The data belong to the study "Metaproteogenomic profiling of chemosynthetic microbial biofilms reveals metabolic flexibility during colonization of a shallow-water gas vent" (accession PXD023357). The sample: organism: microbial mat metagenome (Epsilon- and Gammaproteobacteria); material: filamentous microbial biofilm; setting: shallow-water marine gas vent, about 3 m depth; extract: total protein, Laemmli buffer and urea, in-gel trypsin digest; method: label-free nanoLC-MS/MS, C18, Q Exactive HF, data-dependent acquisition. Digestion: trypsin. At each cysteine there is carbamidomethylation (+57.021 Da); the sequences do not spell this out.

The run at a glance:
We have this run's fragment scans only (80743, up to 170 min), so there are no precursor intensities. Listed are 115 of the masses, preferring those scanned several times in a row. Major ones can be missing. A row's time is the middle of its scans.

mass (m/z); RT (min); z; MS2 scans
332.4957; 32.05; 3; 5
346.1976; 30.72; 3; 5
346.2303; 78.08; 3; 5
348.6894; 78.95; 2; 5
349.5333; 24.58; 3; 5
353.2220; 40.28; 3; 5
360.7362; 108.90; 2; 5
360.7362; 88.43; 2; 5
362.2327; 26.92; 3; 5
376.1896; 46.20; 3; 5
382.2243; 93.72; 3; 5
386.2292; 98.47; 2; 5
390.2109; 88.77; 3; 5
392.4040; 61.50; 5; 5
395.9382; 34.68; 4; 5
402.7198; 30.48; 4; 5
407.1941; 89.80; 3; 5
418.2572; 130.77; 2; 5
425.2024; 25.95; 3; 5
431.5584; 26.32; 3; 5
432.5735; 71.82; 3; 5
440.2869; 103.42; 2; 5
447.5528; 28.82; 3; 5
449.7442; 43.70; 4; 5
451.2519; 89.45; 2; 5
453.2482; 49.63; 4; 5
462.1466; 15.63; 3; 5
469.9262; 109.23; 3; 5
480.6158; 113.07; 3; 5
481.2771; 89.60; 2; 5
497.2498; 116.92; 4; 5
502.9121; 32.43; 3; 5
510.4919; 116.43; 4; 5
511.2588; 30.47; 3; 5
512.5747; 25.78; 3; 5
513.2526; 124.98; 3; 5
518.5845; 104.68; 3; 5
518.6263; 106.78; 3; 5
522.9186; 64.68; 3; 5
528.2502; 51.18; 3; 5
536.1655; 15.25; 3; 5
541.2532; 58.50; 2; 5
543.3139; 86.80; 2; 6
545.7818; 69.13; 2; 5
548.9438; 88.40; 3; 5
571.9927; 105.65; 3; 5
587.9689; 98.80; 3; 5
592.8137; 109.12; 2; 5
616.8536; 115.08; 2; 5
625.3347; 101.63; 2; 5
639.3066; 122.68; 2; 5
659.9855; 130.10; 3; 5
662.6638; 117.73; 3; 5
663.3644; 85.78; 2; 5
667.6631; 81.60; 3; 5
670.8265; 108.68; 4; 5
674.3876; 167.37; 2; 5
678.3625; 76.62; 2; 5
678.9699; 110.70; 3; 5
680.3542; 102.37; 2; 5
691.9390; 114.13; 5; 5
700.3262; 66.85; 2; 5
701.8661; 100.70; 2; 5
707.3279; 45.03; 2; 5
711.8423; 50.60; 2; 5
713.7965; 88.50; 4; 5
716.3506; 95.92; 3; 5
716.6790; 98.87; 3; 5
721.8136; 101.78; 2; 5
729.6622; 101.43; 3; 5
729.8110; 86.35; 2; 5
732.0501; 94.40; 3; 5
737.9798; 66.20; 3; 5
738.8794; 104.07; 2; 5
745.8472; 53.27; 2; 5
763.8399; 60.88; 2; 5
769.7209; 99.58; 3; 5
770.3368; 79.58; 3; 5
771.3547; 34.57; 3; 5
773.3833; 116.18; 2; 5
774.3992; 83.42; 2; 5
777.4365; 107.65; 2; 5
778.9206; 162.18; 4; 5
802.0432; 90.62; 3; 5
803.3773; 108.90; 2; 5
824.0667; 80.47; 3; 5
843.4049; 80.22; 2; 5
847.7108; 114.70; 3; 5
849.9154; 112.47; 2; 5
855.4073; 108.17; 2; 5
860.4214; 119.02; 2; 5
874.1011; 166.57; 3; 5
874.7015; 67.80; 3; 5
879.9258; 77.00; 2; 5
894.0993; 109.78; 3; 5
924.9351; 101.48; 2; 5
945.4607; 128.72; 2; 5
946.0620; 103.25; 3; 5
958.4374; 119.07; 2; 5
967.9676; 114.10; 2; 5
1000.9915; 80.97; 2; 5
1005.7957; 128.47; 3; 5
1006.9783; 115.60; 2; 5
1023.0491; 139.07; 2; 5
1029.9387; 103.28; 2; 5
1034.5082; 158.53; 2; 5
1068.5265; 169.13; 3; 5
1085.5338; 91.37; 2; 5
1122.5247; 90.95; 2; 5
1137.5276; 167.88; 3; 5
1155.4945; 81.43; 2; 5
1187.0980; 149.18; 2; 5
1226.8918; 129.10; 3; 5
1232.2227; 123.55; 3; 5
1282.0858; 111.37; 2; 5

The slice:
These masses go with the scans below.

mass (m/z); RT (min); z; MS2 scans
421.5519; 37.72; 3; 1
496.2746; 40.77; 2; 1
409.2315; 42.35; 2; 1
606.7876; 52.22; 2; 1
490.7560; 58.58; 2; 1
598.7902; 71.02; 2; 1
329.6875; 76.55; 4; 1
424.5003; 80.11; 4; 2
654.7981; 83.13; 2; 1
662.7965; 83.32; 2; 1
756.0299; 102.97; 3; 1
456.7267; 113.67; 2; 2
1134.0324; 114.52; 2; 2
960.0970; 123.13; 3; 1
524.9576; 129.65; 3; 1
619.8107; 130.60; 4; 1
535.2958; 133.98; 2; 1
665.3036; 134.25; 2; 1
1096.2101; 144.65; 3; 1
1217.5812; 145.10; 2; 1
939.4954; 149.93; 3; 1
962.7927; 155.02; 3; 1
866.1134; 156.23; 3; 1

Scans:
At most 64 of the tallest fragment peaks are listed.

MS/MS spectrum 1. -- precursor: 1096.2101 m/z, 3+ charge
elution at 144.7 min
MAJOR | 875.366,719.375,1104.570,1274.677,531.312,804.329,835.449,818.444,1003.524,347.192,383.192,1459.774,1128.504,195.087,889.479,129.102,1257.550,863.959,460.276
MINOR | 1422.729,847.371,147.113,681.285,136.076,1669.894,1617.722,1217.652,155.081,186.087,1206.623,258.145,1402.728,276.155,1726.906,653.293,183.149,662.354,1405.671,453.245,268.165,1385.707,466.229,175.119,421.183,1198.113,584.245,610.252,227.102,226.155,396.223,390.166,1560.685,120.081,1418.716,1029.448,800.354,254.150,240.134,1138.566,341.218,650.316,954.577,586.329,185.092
Candidates, best first:
#1 GHPEYGYAPGVETTTGPLGQGITNAVGMAIAEK (confident)
Peaks accounted for:
- b8, 875.366
- y7, 719.375
- y11, 1104.570
- y13, 1274.677
- y5, 531.312
- b7, 804.329
- y17++, 835.449
- y8, 818.444
- y10, 1003.524
- y3, 347.192
- PGVE internal, 383.192
- b11, 1128.504
- b2, 195.087
- y9, 889.479
- y1-H2O, 129.102
- b12, 1257.550
- y18++, 863.959
- y4, 460.276
- a8, 847.371
- y1, 147.113
- PEYGYA internal, 681.285
- imm Y, 136.076
- y17, 1669.894
- b16, 1617.722
- y12, 1217.652
- PG internal, 155.081
- GQ internal, 186.087
- y25++, 1206.623
- y2-H2O, 258.145
- y14, 1402.728
- y2, 276.155
- y18, 1726.906
- y6, 662.354
- PLGQG internal, 453.245
- GPL internal, 268.165
- y14-NH3, 1385.707
- b4, 421.183
- y25-NH3++, 1198.113
- b5, 584.245
- PEYGY internal, 610.252
- PE internal, 227.102
- PLGQ internal, 396.223
- PEY internal, 390.166
- b15, 1560.685
- b10, 1029.448
- b16-H2O++, 800.354
- PGV internal, 254.150

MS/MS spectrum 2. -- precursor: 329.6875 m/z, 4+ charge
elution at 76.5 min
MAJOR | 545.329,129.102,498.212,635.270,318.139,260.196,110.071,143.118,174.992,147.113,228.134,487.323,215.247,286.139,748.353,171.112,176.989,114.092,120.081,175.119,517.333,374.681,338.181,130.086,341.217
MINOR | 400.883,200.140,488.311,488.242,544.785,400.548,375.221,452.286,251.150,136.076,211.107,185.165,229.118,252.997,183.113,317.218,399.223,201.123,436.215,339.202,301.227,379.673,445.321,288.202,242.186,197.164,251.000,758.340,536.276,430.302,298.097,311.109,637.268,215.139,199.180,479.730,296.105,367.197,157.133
Candidates, best first:
#1 VKLNLIHCYR (confident)
Peaks accounted for:
- y3, 498.212
- y4, 635.270
- y4++, 318.139
- imm H, 110.071
- y5, 748.353
- y1, 175.119
- y5++, 374.681
- y2, 338.181
- LNL internal, 341.217
- y7++, 488.242
- y8++, 544.785
- imm Y, 136.076
- y8-NH3++, 536.276
- y7-NH3++, 479.730

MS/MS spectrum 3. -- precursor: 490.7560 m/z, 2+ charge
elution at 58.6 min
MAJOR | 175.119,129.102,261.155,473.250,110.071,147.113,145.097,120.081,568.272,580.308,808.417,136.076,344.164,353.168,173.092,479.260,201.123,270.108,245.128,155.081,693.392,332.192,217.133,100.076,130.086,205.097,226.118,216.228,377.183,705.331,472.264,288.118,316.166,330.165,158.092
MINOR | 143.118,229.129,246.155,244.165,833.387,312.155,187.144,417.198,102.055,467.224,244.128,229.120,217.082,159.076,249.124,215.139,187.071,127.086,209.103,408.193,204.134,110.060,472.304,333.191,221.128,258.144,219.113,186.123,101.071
Candidates, best first:
#1 ATDLTFANK (confident)
Peaks accounted for:
- y1-H2O, 129.102
- y2, 261.155
- y1, 147.113
- a2, 145.097
- imm F, 120.081
- y5, 580.308
- y7, 808.417
- b2, 173.092
- y4, 479.260
- b3-H2O, 270.108
- b2-H2O, 155.081
- y6, 693.392
- y3, 332.192
- y1-NH3, 130.086
- b3, 288.118
- TDL internal, 330.165
- TDL-H2O internal, 312.155
- y2-NH3, 244.128

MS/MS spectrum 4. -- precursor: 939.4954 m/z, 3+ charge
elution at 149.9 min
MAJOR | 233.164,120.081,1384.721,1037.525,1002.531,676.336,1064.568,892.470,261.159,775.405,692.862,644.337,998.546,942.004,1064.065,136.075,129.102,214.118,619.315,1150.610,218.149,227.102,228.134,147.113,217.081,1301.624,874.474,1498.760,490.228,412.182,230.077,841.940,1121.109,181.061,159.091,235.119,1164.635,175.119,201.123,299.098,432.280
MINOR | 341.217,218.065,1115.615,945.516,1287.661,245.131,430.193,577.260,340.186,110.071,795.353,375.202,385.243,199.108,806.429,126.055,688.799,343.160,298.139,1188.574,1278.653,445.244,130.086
Candidates, best first:
#1 FLNDSLMLVTALNPHIGYENAATIAK (confident)
Peaks accounted for:
- a2, 233.164
- imm F, 120.081
- y13, 1384.721
- y10, 1037.525
- y20++ isotope, 1064.568
- y17++, 892.470
- b2, 261.159
- y13++, 692.862
- y12++, 644.337
- y19++, 998.546
- y18++, 942.004
- y20++, 1064.065
- imm Y, 136.075
- y1-H2O, 129.102
- y11, 1150.610
- y2, 218.149
- LN internal, 228.134
- y1, 147.113
- y14, 1498.760
- b4, 490.228
- ND internal, 230.077
- y16++, 841.940
- PH internal, 235.119
- y2-NH3, 201.123
- y4, 432.280
- y12, 1287.661
- LM internal, 245.131
- LNDS internal, 430.193
- b5, 577.260
- imm H, 110.071
- b3, 375.202
- LVTA internal, 385.243
- y15++, 806.429
- LND internal, 343.160
- y24++, 1278.653
- SLML internal, 445.244
- y1-NH3, 130.086

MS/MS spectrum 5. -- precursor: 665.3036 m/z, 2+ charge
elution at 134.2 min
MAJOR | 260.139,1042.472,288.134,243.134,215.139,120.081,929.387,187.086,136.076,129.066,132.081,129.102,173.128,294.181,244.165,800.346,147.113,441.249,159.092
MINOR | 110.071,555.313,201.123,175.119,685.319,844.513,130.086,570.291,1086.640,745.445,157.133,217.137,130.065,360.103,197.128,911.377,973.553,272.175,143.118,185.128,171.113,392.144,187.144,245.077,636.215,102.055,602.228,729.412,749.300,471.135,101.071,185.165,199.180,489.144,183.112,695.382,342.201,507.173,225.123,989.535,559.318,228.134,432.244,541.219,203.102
Candidates, best first:
#1 TWLEDDEFFK (confident)
Peaks accounted for:
- a2, 260.139
- y8, 1042.472
- b2, 288.134
- LE internal, 243.134
- LE-CO internal, 215.139
- imm F, 120.081
- y7, 929.387
- y1-H2O, 129.102
- y2, 294.181
- y6, 800.346
- y1, 147.113
- y3, 441.249
- imm W, 159.092
- y5, 685.319
- y1-NH3, 130.086
- y4, 570.291
- EDD internal, 360.103
- y7-H2O, 911.377
- DEF internal, 392.144
- ED internal, 245.077
- imm E, 102.055
- EDDE internal, 489.144
- DDEF internal, 507.173
- LE-H2O internal, 225.123

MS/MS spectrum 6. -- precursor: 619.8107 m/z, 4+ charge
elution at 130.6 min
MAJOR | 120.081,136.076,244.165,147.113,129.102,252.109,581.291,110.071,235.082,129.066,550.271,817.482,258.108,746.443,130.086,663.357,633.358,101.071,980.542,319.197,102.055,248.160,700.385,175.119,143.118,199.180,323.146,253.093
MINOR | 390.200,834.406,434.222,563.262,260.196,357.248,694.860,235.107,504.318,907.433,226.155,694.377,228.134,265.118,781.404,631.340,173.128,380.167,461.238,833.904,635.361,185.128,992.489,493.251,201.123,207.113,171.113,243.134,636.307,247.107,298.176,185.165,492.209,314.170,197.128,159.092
Candidates, best first:
#1 NHAGLGLFYDHDKLNSIFDATK (confident)
Peaks accounted for:
- imm F, 120.081
- imm Y, 136.076
- y1, 147.113
- y1-H2O, 129.102
- b2, 252.109
- y5, 581.291
- imm H, 110.071
- b2-NH3, 235.082
- AG internal, 129.066
- b6, 550.271
- y1-NH3, 130.086
- b7, 663.357
- AG-CO internal, 101.071
- y3, 319.197
- y2, 248.160
- GL-CO internal, 143.118
- b3, 323.146
- DH internal, 253.093
- y14++ isotope, 834.406
- y4, 434.222
- y12++, 694.860
- y15++, 907.433
- y6, 694.377
- LN internal, 228.134
- y7, 781.404
- SI-CO internal, 173.128
- b4, 380.167
- y14++, 833.904
- a7, 635.361
- y17++, 992.489
- b5, 493.251
- SI internal, 201.123
- GL internal, 171.113

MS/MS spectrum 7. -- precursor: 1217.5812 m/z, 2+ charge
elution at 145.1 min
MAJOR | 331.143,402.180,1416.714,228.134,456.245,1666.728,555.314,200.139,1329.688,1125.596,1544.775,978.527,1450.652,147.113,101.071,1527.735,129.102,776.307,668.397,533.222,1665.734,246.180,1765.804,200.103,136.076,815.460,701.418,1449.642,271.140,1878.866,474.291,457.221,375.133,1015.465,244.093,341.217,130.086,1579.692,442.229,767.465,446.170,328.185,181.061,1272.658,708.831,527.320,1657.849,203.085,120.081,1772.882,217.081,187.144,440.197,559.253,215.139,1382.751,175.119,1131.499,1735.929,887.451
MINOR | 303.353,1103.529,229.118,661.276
Candidates, best first:
#1 MAQAM(+15.99)QDIQAGFFYNNLDIVK via the M+1 peak (probable)
Peaks accounted for:
- b3, 331.143
- b4, 402.180
- NLDI internal, 456.245
- y11, 1329.688
- y9, 1125.596
- y8, 978.527
- y1, 147.113
- imm Q, 101.071
- y1-H2O, 129.102
- y2, 246.180
- imm Y, 136.076
- y7, 815.460
- y6, 701.418
- AQA internal, 271.140
- y4, 474.291
- y1-NH3, 130.086
- DIV internal, 328.185
- y10, 1272.658
- b2, 203.085
- imm F, 120.081

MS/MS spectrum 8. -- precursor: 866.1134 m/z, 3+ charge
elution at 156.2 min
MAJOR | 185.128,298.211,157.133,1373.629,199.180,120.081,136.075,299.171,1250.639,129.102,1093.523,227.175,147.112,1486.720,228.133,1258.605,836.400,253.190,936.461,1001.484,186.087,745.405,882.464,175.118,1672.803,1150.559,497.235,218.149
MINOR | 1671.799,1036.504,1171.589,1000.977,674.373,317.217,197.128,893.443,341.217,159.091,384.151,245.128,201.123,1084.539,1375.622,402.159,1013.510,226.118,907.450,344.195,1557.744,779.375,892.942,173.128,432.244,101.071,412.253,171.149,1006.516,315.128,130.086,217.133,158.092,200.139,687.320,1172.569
Candidates, best first:
#1 VVGELFGSGQMQLPFVLQSAETMK (possible)
Peaks accounted for:
- imm F, 120.081
- y11, 1250.639
- y1-H2O, 129.102
- y1, 147.112
- y8, 907.450
- imm Q, 101.071
- a2, 171.149
- y9, 1006.516
- y1-NH3, 130.086

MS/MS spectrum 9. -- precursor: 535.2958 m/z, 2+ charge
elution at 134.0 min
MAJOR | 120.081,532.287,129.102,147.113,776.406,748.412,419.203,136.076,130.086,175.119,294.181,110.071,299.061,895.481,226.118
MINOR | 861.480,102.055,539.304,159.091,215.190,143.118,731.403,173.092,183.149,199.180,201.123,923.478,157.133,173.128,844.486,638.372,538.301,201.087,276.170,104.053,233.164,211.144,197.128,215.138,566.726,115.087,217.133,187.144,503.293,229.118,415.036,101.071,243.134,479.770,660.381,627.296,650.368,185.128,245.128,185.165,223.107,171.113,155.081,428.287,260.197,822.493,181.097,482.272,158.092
Candidates, best first:
#1 RFDIPFFK (likely)
Peaks accounted for:
- imm F, 120.081
- b4, 532.287
- y1-H2O, 129.102
- y1, 147.113
- b6, 776.406
- a6, 748.412
- b3, 419.203
- y1-NH3, 130.086
- y2, 294.181
- a7, 895.481
- IP-CO internal, 183.149
- DI-CO internal, 201.123
- b7, 923.478
- y4, 538.301
- y2-H2O, 276.170
- IP internal, 211.144
- PF-CO internal, 217.133
- DI internal, 229.118
- PF internal, 245.128

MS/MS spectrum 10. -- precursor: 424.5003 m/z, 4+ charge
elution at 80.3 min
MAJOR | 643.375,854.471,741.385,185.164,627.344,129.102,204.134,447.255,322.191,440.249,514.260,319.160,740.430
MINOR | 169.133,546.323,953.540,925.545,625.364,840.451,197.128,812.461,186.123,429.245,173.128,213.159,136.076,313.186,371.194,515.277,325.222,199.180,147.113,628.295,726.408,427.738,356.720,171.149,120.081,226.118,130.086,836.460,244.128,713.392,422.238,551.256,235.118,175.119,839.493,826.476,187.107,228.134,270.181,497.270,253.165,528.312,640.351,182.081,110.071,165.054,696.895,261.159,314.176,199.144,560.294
Candidates, best first:
#1 VLIREDLNVPVKDGK (confident)
Peaks accounted for:
- y6, 643.375
- a2, 185.164
- y1-H2O, 129.102
- y2, 204.134
- y4, 447.255
- y6++, 322.191
- PVKD internal, 440.249
- IRED internal, 514.260
- y3, 319.160
- VP-CO internal, 169.133
- y5, 546.323
- b8, 953.540
- a8, 925.545
- y6-H2O, 625.364
- VP internal, 197.128
- y2-H2O, 186.123
- y4-H2O, 429.245
- b2, 213.159
- y6-H2O++, 313.186
- PVK internal, 325.222
- y1, 147.113
- b6, 726.408
- y1-NH3, 130.086
- KD internal, 244.128
- b7, 839.493
- y2-NH3, 187.107
- LN internal, 228.134
- PVKDG internal, 497.270
- y5-H2O, 528.312

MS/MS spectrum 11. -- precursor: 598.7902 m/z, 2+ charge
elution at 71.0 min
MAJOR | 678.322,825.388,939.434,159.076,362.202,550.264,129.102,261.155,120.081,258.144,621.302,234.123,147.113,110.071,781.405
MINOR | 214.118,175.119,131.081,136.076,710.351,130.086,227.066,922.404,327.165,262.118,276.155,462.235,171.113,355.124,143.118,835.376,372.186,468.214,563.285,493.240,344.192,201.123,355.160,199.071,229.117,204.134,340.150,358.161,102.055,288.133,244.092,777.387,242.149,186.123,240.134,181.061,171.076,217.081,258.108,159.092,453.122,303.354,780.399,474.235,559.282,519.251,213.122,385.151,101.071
Candidates, best first:
#1 TGVNFGAGMTGGK (confident)
Peaks accounted for:
- y8, 678.322
- y9, 825.388
- y10, 939.434
- b2, 159.076
- y4, 362.202
- y6, 550.264
- y1-H2O, 129.102
- y3, 261.155
- imm F, 120.081
- b3, 258.144
- y7, 621.302
- NF-CO internal, 234.123
- y1, 147.113
- VN internal, 214.118
- a2, 131.081
- y1-NH3, 130.086
- y10-NH3, 922.404
- NF internal, 262.118
- b9, 835.376
- b4, 372.186
- y5, 493.240
- y4-H2O, 344.192
- b4-NH3, 355.160
- y2, 204.134
- y2-H2O, 186.123
- b3-H2O, 240.134
- b5, 519.251

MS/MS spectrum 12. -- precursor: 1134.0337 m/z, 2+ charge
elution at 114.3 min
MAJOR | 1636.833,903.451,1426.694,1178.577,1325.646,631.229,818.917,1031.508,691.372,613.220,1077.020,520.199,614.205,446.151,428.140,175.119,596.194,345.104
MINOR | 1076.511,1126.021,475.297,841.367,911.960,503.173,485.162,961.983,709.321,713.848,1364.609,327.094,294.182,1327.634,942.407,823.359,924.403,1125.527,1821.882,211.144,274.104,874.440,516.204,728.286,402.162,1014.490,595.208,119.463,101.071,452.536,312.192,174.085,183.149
Candidates, best first:
#1 N(+0.98)GGDTGQPITFFQPDSETAKR (confident)
Peaks accounted for:
- y14, 1636.833
- y8, 903.451
- y12, 1426.694
- y10, 1178.577
- y11, 1325.646
- b7, 631.229
- y14++, 818.917
- y9, 1031.508
- y6, 691.372
- b7-H2O, 613.220
- y20++ isotope, 1077.020
- b7-NH3, 614.205
- b5, 446.151
- b5-H2O, 428.140
- y1, 175.119
- b4, 345.104
- y20++, 1076.511
- y4, 475.297
- b9, 841.367
- b6, 503.173
- b6-H2O, 485.162
- y17++, 961.983
- y12++, 713.848
- b13, 1364.609
- b4-H2O, 327.094
- PIT-H2O internal, 294.182
- b10, 942.407
- b9-H2O, 823.359
- b10-H2O, 924.403
- prec-NH3++, 1125.527
- PI internal, 211.144
- GDT internal, 274.104
- y15-NH3++, 874.440
- b8, 728.286
- DTGQ internal, 402.162
- y9-NH3, 1014.490
- imm Q, 101.071
- PIT internal, 312.192
- PI-CO internal, 183.149

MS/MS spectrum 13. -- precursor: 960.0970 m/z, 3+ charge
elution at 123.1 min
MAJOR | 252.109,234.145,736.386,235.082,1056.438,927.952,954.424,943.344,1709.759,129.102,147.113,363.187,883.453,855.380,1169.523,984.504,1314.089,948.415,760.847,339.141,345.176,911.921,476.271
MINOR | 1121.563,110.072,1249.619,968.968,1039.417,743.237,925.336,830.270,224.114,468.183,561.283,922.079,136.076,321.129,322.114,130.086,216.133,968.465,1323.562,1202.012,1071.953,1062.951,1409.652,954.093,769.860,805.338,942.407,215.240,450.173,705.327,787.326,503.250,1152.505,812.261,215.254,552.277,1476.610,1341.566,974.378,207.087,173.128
Candidates, best first:
#1 NHSECDSLLIGDQCGAHTFPYLESK (confident)
Peaks accounted for:
- b2, 252.109
- y2, 234.145
- y6, 736.386
- b2-NH3, 235.082
- b9, 1056.438
- prec-NH3+++, 954.424
- y15, 1709.759
- y1-H2O, 129.102
- y1, 147.113
- y3, 363.187
- y7, 883.453
- y15++, 855.380
- b10, 1169.523
- y8, 984.504
- y23++, 1314.089
- y13-NH3++, 760.847
- b3, 339.141
- y3-H2O, 345.176
- y16++, 911.921
- y4, 476.271
- y9, 1121.563
- imm H, 110.072
- y11, 1249.619
- y17++ isotope, 968.968
- b9-NH3, 1039.417
- b6, 743.237
- b8-H2O, 925.336
- b7, 830.270
- a2, 224.114
- b4, 468.183
- y9++, 561.283
- y24+++, 922.079
- imm Y, 136.076
- b3-H2O, 321.129
- b3-NH3, 322.114
- y1-NH3, 130.086
- y2-H2O, 216.133
- y17++, 968.465
- b12-H2O, 1323.562
- b21++, 1202.012
- b19++, 1071.953
- b19-H2O++, 1062.951
- y12, 1409.652
- prec-H2O+++, 954.093
- b4-H2O, 450.173
- y12++, 705.327
- PYLE internal, 503.250
- b10-NH3, 1152.505
- b7-H2O, 812.261
- y9-H2O++, 552.277
- b12, 1341.566

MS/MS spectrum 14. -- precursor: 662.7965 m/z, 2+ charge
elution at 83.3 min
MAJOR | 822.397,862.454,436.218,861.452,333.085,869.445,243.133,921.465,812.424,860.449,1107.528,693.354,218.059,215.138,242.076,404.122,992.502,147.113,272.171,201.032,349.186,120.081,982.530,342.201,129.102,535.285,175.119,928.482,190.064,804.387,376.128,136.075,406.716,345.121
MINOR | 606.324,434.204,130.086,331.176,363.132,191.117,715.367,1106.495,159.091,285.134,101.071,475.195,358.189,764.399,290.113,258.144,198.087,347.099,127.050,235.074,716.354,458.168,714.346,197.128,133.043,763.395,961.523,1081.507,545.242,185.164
Candidates, best first:
#1 GCDAVESAVSW(+15.99)K (probable)
Peaks accounted for:
- y7, 822.397
- y3, 436.218
- b3, 333.085
- y8, 921.465
- y10, 1107.528
- y6, 693.354
- b2, 218.059
- b4, 404.122
- y9, 992.502
- y1, 147.113
- y2, 349.186
- y1-H2O, 129.102
- y4, 535.285
- a2, 190.064
- y7-H2O, 804.387
- a4, 376.128
- y5, 606.324
- y1-NH3, 130.086
- y2-H2O, 331.176
- imm W, 159.091
- SAV internal, 258.144
- CDA internal, 347.099
- imm C(cam), 133.043

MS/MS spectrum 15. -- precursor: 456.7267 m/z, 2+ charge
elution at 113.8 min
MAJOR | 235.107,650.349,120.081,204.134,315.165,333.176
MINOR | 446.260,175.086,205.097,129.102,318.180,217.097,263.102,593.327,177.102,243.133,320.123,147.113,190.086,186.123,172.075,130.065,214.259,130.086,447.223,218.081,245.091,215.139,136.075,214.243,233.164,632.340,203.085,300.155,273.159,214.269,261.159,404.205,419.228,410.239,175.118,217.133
Candidates, best first:
#1 DFGFLEGK (confident)
Peaks accounted for:
- a2, 235.107
- y6, 650.349
- imm F, 120.081
- y2, 204.134
- y3-H2O, 315.165
- y3, 333.176
- y4, 446.260
- FG internal, 205.097
- y1-H2O, 129.102
- GFL internal, 318.180
- b2, 263.102
- y5, 593.327
- FG-CO internal, 177.102
- LE internal, 243.133
- b3, 320.123
- y1, 147.113
- y2-H2O, 186.123
- y1-NH3, 130.086
- GFLE internal, 447.223
- b2-H2O, 245.091
- LE-CO internal, 215.139
- FL-CO internal, 233.164
- y6-H2O, 632.340
- LEG internal, 300.155
- FL internal, 261.159

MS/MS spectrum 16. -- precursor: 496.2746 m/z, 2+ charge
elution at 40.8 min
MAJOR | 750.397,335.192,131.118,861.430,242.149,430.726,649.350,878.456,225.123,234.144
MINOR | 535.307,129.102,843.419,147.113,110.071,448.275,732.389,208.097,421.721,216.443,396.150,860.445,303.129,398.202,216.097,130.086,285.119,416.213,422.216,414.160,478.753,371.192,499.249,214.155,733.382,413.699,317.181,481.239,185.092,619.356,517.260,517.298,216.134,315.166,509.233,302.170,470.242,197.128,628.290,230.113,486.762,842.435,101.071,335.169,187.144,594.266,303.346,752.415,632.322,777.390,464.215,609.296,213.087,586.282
Candidates, best first:
#1 IQTNSLTSK (confident)
Peaks accounted for:
- y7, 750.397
- y3, 335.192
- y8-NH3, 861.430
- b2, 242.149
- y8-H2O++, 430.726
- y6, 649.350
- y8, 878.456
- b2-NH3, 225.123
- y2, 234.144
- y5, 535.307
- y1-H2O, 129.102
- y1, 147.113
- y4, 448.275
- y7-H2O, 732.389
- y8-H2O, 860.445
- TNS internal, 303.129
- TN internal, 216.097
- y1-NH3, 130.086
- TNS-H2O internal, 285.119
- TNSL internal, 416.213
- a2, 214.155
- y3-H2O, 317.181
- y5-H2O, 517.298
- y2-H2O, 216.134
- NSL internal, 315.166
- SLT internal, 302.170
- QT internal, 230.113
- imm Q, 101.071
- y6-NH3, 632.322

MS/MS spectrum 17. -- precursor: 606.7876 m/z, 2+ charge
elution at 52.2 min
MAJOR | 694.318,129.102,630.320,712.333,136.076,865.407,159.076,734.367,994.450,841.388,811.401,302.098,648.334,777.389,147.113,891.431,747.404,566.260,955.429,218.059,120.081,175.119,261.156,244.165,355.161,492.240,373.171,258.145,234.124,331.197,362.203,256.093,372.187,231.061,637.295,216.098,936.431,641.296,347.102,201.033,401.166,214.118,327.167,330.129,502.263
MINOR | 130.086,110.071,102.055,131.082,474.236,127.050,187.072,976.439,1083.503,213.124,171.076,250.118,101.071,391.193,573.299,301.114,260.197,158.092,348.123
Relative to scan 11, this peptide measures about 15.99 Da heavier. Recurring here: that scan's b2, b3, b4, y1, y3 and y4. Moved by the same mass: scan 11's y6 to 566.260, y7 to 637.295, y8 to 694.318, y9 to 841.388, y10 to 955.429.
Candidates, best first:
#1 TGVNFGAGM(+15.99)TGGK (confident)
Peaks accounted for:
- y8, 694.318
- y1-H2O, 129.102
- y8-CH4SO, 630.320
- b2, 159.076
- y9, 841.388
- y9-CH4SO, 777.389
- y1, 147.113
- y10-CH4SO, 891.431
- y6, 566.260
- y10, 955.429
- imm F, 120.081
- y3, 261.156
- b4-NH3, 355.161
- b3, 258.145
- y4, 362.203
- b4, 372.187
- y7, 637.295
- TGG internal, 216.098
- y6-CH4SO, 502.263
- y1-NH3, 130.086
- a2, 131.082
- y7-CH4SO, 573.299

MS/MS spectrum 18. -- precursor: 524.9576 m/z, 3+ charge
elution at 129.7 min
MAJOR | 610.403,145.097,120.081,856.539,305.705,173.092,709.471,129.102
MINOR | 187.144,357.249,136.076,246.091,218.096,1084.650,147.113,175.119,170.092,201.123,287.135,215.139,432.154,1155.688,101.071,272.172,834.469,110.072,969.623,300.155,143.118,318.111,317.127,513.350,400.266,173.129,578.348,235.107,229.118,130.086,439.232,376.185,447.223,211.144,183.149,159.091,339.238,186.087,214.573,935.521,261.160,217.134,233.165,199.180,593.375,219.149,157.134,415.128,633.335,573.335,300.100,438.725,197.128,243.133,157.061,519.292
Candidates, best first:
#1 TANMADIFVPLKPR (confident)
Peaks accounted for:
- y5, 610.403
- a2, 145.097
- imm F, 120.081
- y7, 856.539
- y5++, 305.705
- b2, 173.092
- y6, 709.471
- NM internal, 246.091
- NM-CO internal, 218.096
- y9, 1084.650
- y1, 175.119
- DI-CO internal, 201.123
- b3, 287.135
- NMAD internal, 432.154
- y10, 1155.688
- y2, 272.172
- y8, 969.623
- ADI internal, 300.155
- MAD internal, 318.111
- ANM internal, 317.127
- y4, 513.350
- y3, 400.266
- y10++, 578.348
- DI internal, 229.118
- DIF internal, 376.185
- ADIF internal, 447.223
- PL internal, 211.144
- PL-CO internal, 183.149
- PLK internal, 339.238
- AN internal, 186.087
- IF internal, 261.160
- IF-CO internal, 233.165
- y5-NH3, 593.375
- VP internal, 197.128

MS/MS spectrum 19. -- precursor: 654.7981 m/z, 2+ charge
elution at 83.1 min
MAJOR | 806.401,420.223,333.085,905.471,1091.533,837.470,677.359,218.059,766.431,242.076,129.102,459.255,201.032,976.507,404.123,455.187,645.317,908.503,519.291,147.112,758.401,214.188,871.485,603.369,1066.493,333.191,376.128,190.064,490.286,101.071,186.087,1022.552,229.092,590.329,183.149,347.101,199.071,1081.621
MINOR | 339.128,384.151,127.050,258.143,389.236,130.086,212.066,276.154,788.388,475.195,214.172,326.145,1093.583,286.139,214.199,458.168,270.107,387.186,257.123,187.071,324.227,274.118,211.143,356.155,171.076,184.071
Relative to scan 14, the neutral mass is about 16.00 Da lighter. Shared peaks include that scan's b2, b3, b4 and y1. Shifted by that mass: that scan's y2 to 333.191, y3 to 420.223, y4 to 519.291, y5 to 590.329, y6 to 677.359.
Candidates, best first:
#1 GCDAVESAVSWK (confident)
Peaks accounted for:
- y7, 806.401
- y3, 420.223
- b3, 333.085
- y8, 905.471
- y10, 1091.533
- y6, 677.359
- b2, 218.059
- y1-H2O, 129.102
- y9, 976.507
- b4, 404.123
- y4, 519.291
- y1, 147.112
- y2, 333.191
- a4, 376.128
- a2, 190.064
- y5, 590.329
- CDA internal, 347.101
- SAV internal, 258.143
- y1-NH3, 130.086
- y7-H2O, 788.388
- DAV internal, 286.139
- AVES internal, 387.186
- DA internal, 187.071
- SW internal, 274.118

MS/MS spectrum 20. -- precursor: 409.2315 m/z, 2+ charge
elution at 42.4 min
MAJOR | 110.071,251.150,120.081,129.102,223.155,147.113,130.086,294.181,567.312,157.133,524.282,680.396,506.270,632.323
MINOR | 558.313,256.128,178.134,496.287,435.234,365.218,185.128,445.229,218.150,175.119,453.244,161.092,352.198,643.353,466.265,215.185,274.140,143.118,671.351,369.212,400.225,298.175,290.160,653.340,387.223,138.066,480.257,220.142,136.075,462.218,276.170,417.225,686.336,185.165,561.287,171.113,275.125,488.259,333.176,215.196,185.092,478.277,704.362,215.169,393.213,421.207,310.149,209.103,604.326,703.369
Candidates, best first:
#1 HLTTAFK (confident)
Peaks accounted for:
- imm H, 110.071
- b2, 251.150
- imm F, 120.081
- y1-H2O, 129.102
- a2, 223.155
- y1, 147.113
- y1-NH3, 130.086
- y2, 294.181
- y5, 567.312
- b5, 524.282
- y6, 680.396
- b5-H2O, 506.270
- TTA-H2O internal, 256.128
- a5, 496.287
- b4-H2O, 435.234
- y3, 365.218
- b4, 453.244
- b3, 352.198
- a6, 643.353
- y4, 466.265
- TTA internal, 274.140
- b6, 671.351
- prec-H2O++, 400.225
- b6-H2O, 653.340
- LTTA internal, 387.223
- y2-H2O, 276.170
- TTAF internal, 421.207

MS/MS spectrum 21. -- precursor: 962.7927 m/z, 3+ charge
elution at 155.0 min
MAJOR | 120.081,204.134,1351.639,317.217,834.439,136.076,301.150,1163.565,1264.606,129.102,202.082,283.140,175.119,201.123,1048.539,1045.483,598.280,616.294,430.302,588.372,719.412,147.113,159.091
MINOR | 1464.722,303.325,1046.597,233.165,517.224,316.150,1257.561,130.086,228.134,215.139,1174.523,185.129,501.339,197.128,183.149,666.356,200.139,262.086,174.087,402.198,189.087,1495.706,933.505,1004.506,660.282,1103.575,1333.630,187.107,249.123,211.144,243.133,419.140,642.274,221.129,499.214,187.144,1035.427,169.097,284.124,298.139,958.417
Candidates, best first:
#1 NSVTDVSDNLETFISTDDVDMSAIIGK (confident)
Peaks accounted for:
- imm F, 120.081
- y2, 204.134
- y13, 1351.639
- y3, 317.217
- y8, 834.439
- b3, 301.150
- y11, 1163.565
- y12, 1264.606
- y1-H2O, 129.102
- b2, 202.082
- b3-H2O, 283.140
- VT internal, 201.123
- y10, 1048.539
- b10, 1045.483
- b6-H2O, 598.280
- b6, 616.294
- y4, 430.302
- y6, 588.372
- y7, 719.412
- y1, 147.113
- y14, 1464.722
- b5, 517.224
- VTD internal, 316.150
- b12-H2O, 1257.561
- y1-NH3, 130.086
- NL internal, 228.134
- LE-CO internal, 215.139
- b11, 1174.523
- AI internal, 185.129
- y5, 501.339
- NL-CO internal, 200.139
- a2, 174.087
- b4, 402.198
- ST internal, 189.087
- y9, 933.505
- y13-H2O, 1333.630
- y2-NH3, 187.107
- TF internal, 249.123
- LE internal, 243.133
- STDD internal, 419.140
- TF-CO internal, 221.129
- b5-H2O, 499.214
- b3-NH3, 284.124
- VTD-H2O internal, 298.139

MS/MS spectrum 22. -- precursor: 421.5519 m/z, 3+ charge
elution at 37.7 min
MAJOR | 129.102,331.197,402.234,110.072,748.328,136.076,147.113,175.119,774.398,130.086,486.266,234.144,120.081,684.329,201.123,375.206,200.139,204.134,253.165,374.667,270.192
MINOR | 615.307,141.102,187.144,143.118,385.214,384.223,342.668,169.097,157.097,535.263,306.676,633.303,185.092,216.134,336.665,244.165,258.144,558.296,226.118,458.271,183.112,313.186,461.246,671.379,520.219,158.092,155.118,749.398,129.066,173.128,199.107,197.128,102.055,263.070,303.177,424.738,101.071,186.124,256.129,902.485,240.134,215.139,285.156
Candidates, best first:
#1 IRSEM(+15.99)DIAPSK (confident)
Peaks accounted for:
- y1-H2O, 129.102
- y3, 331.197
- y4, 402.234
- b6, 748.328
- y1, 147.113
- y1-NH3, 130.086
- b4, 486.266
- y2, 234.144
- b6-CH4SO, 684.329
- b2-NH3, 253.165
- b6++, 374.667
- b2, 270.192
- y4-H2O, 384.223
- y3-H2O++, 157.097
- b5, 633.303
- y2-H2O, 216.134
- a4, 458.271
- y3-H2O, 313.186
- RSEM(+15.99) internal, 520.219
- imm E, 102.055
- APS internal, 256.129

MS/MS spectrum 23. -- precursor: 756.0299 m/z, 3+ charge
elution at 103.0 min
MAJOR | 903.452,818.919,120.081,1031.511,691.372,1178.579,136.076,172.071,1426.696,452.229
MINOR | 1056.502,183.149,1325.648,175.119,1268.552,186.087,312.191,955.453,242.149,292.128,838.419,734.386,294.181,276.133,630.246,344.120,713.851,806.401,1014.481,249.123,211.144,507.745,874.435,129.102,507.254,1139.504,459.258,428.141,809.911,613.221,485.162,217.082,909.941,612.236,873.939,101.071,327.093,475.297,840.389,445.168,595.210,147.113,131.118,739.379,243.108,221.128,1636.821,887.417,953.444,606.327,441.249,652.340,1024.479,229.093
Compared with scan 12, this peptide measures about 0.98 Da lighter. Recurring here: that scan's y8, y9, y10, y11, y12, y12++, y14 and y14++. Moved by the same mass: that scan's b4 to 344.120, b5 to 445.168, b7 to 630.246, b9 to 840.389.
Candidates, best first:
#1 NGGDTGQPITFFQPDSETAKR (confident)
Peaks accounted for:
- y8, 903.452
- y14++, 818.919
- imm F, 120.081
- y9, 1031.511
- y6, 691.372
- y10, 1178.579
- b2, 172.071
- y12, 1426.696
- y8++, 452.229
- PI-CO internal, 183.149
- y11, 1325.648
- y1, 175.119
- GQ internal, 186.087
- PIT internal, 312.191
- PITFFQ internal, 734.386
- PIT-H2O internal, 294.181
- FQ internal, 276.133
- b7, 630.246
- b4, 344.120
- y12++, 713.851
- y7, 806.401
- y9-NH3, 1014.481
- TF internal, 249.123
- PI internal, 211.144
- y9-NH3++, 507.745
- y15-NH3++, 874.435
- y9-H2O++, 507.254
- PITF internal, 459.258
- b5-NH3, 428.141
- y14-H2O++, 809.911
- b7-NH3, 613.221
- b6-NH3, 485.162
- DT internal, 217.082
- b7-H2O, 612.236
- y15-H2O++, 873.939
- imm Q, 101.071
- b4-NH3, 327.093
- y4, 475.297
- b9, 840.389
- b5, 445.168
- TF-CO internal, 221.128
- y14, 1636.821
- PITFF internal, 606.327
- b3, 229.093

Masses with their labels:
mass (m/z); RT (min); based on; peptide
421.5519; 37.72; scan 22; IRSEM(+15.99)DIAPSK
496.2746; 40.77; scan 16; IQTNSLTSK
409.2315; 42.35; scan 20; HLTTAFK
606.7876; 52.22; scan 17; TGVNFGAGM(+15.99)TGGK
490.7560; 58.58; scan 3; ATDLTFANK
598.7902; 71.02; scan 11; TGVNFGAGMTGGK
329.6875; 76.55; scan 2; VKLNLIHCYR
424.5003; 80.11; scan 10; VLIREDLNVPVKDGK
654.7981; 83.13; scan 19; GCDAVESAVSWK
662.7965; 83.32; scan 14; GCDAVESAVSW(+15.99)K
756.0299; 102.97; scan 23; NGGDTGQPITFFQPDSETAKR
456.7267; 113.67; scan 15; DFGFLEGK
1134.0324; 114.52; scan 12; N(+0.98)GGDTGQPITFFQPDSETAKR
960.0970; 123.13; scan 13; NHSECDSLLIGDQCGAHTFPYLESK
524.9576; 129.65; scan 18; TANMADIFVPLKPR
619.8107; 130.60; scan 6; NHAGLGLFYDHDKLNSIFDATK
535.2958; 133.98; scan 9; RFDIPFFK (uncertain)
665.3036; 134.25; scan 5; TWLEDDEFFK
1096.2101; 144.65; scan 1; GHPEYGYAPGVETTTGPLGQGITNAVGMAIAEK
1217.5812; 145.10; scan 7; MAQAM(+15.99)QDIQAGFFYNNLDIVK via the M+1 peak
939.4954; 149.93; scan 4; FLNDSLMLVTALNPHIGYENAATIAK
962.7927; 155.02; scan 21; NSVTDVSDNLETFISTDDVDMSAIIGK
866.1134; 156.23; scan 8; VVGELFGSGQMQLPFVLQSAETMK (uncertain)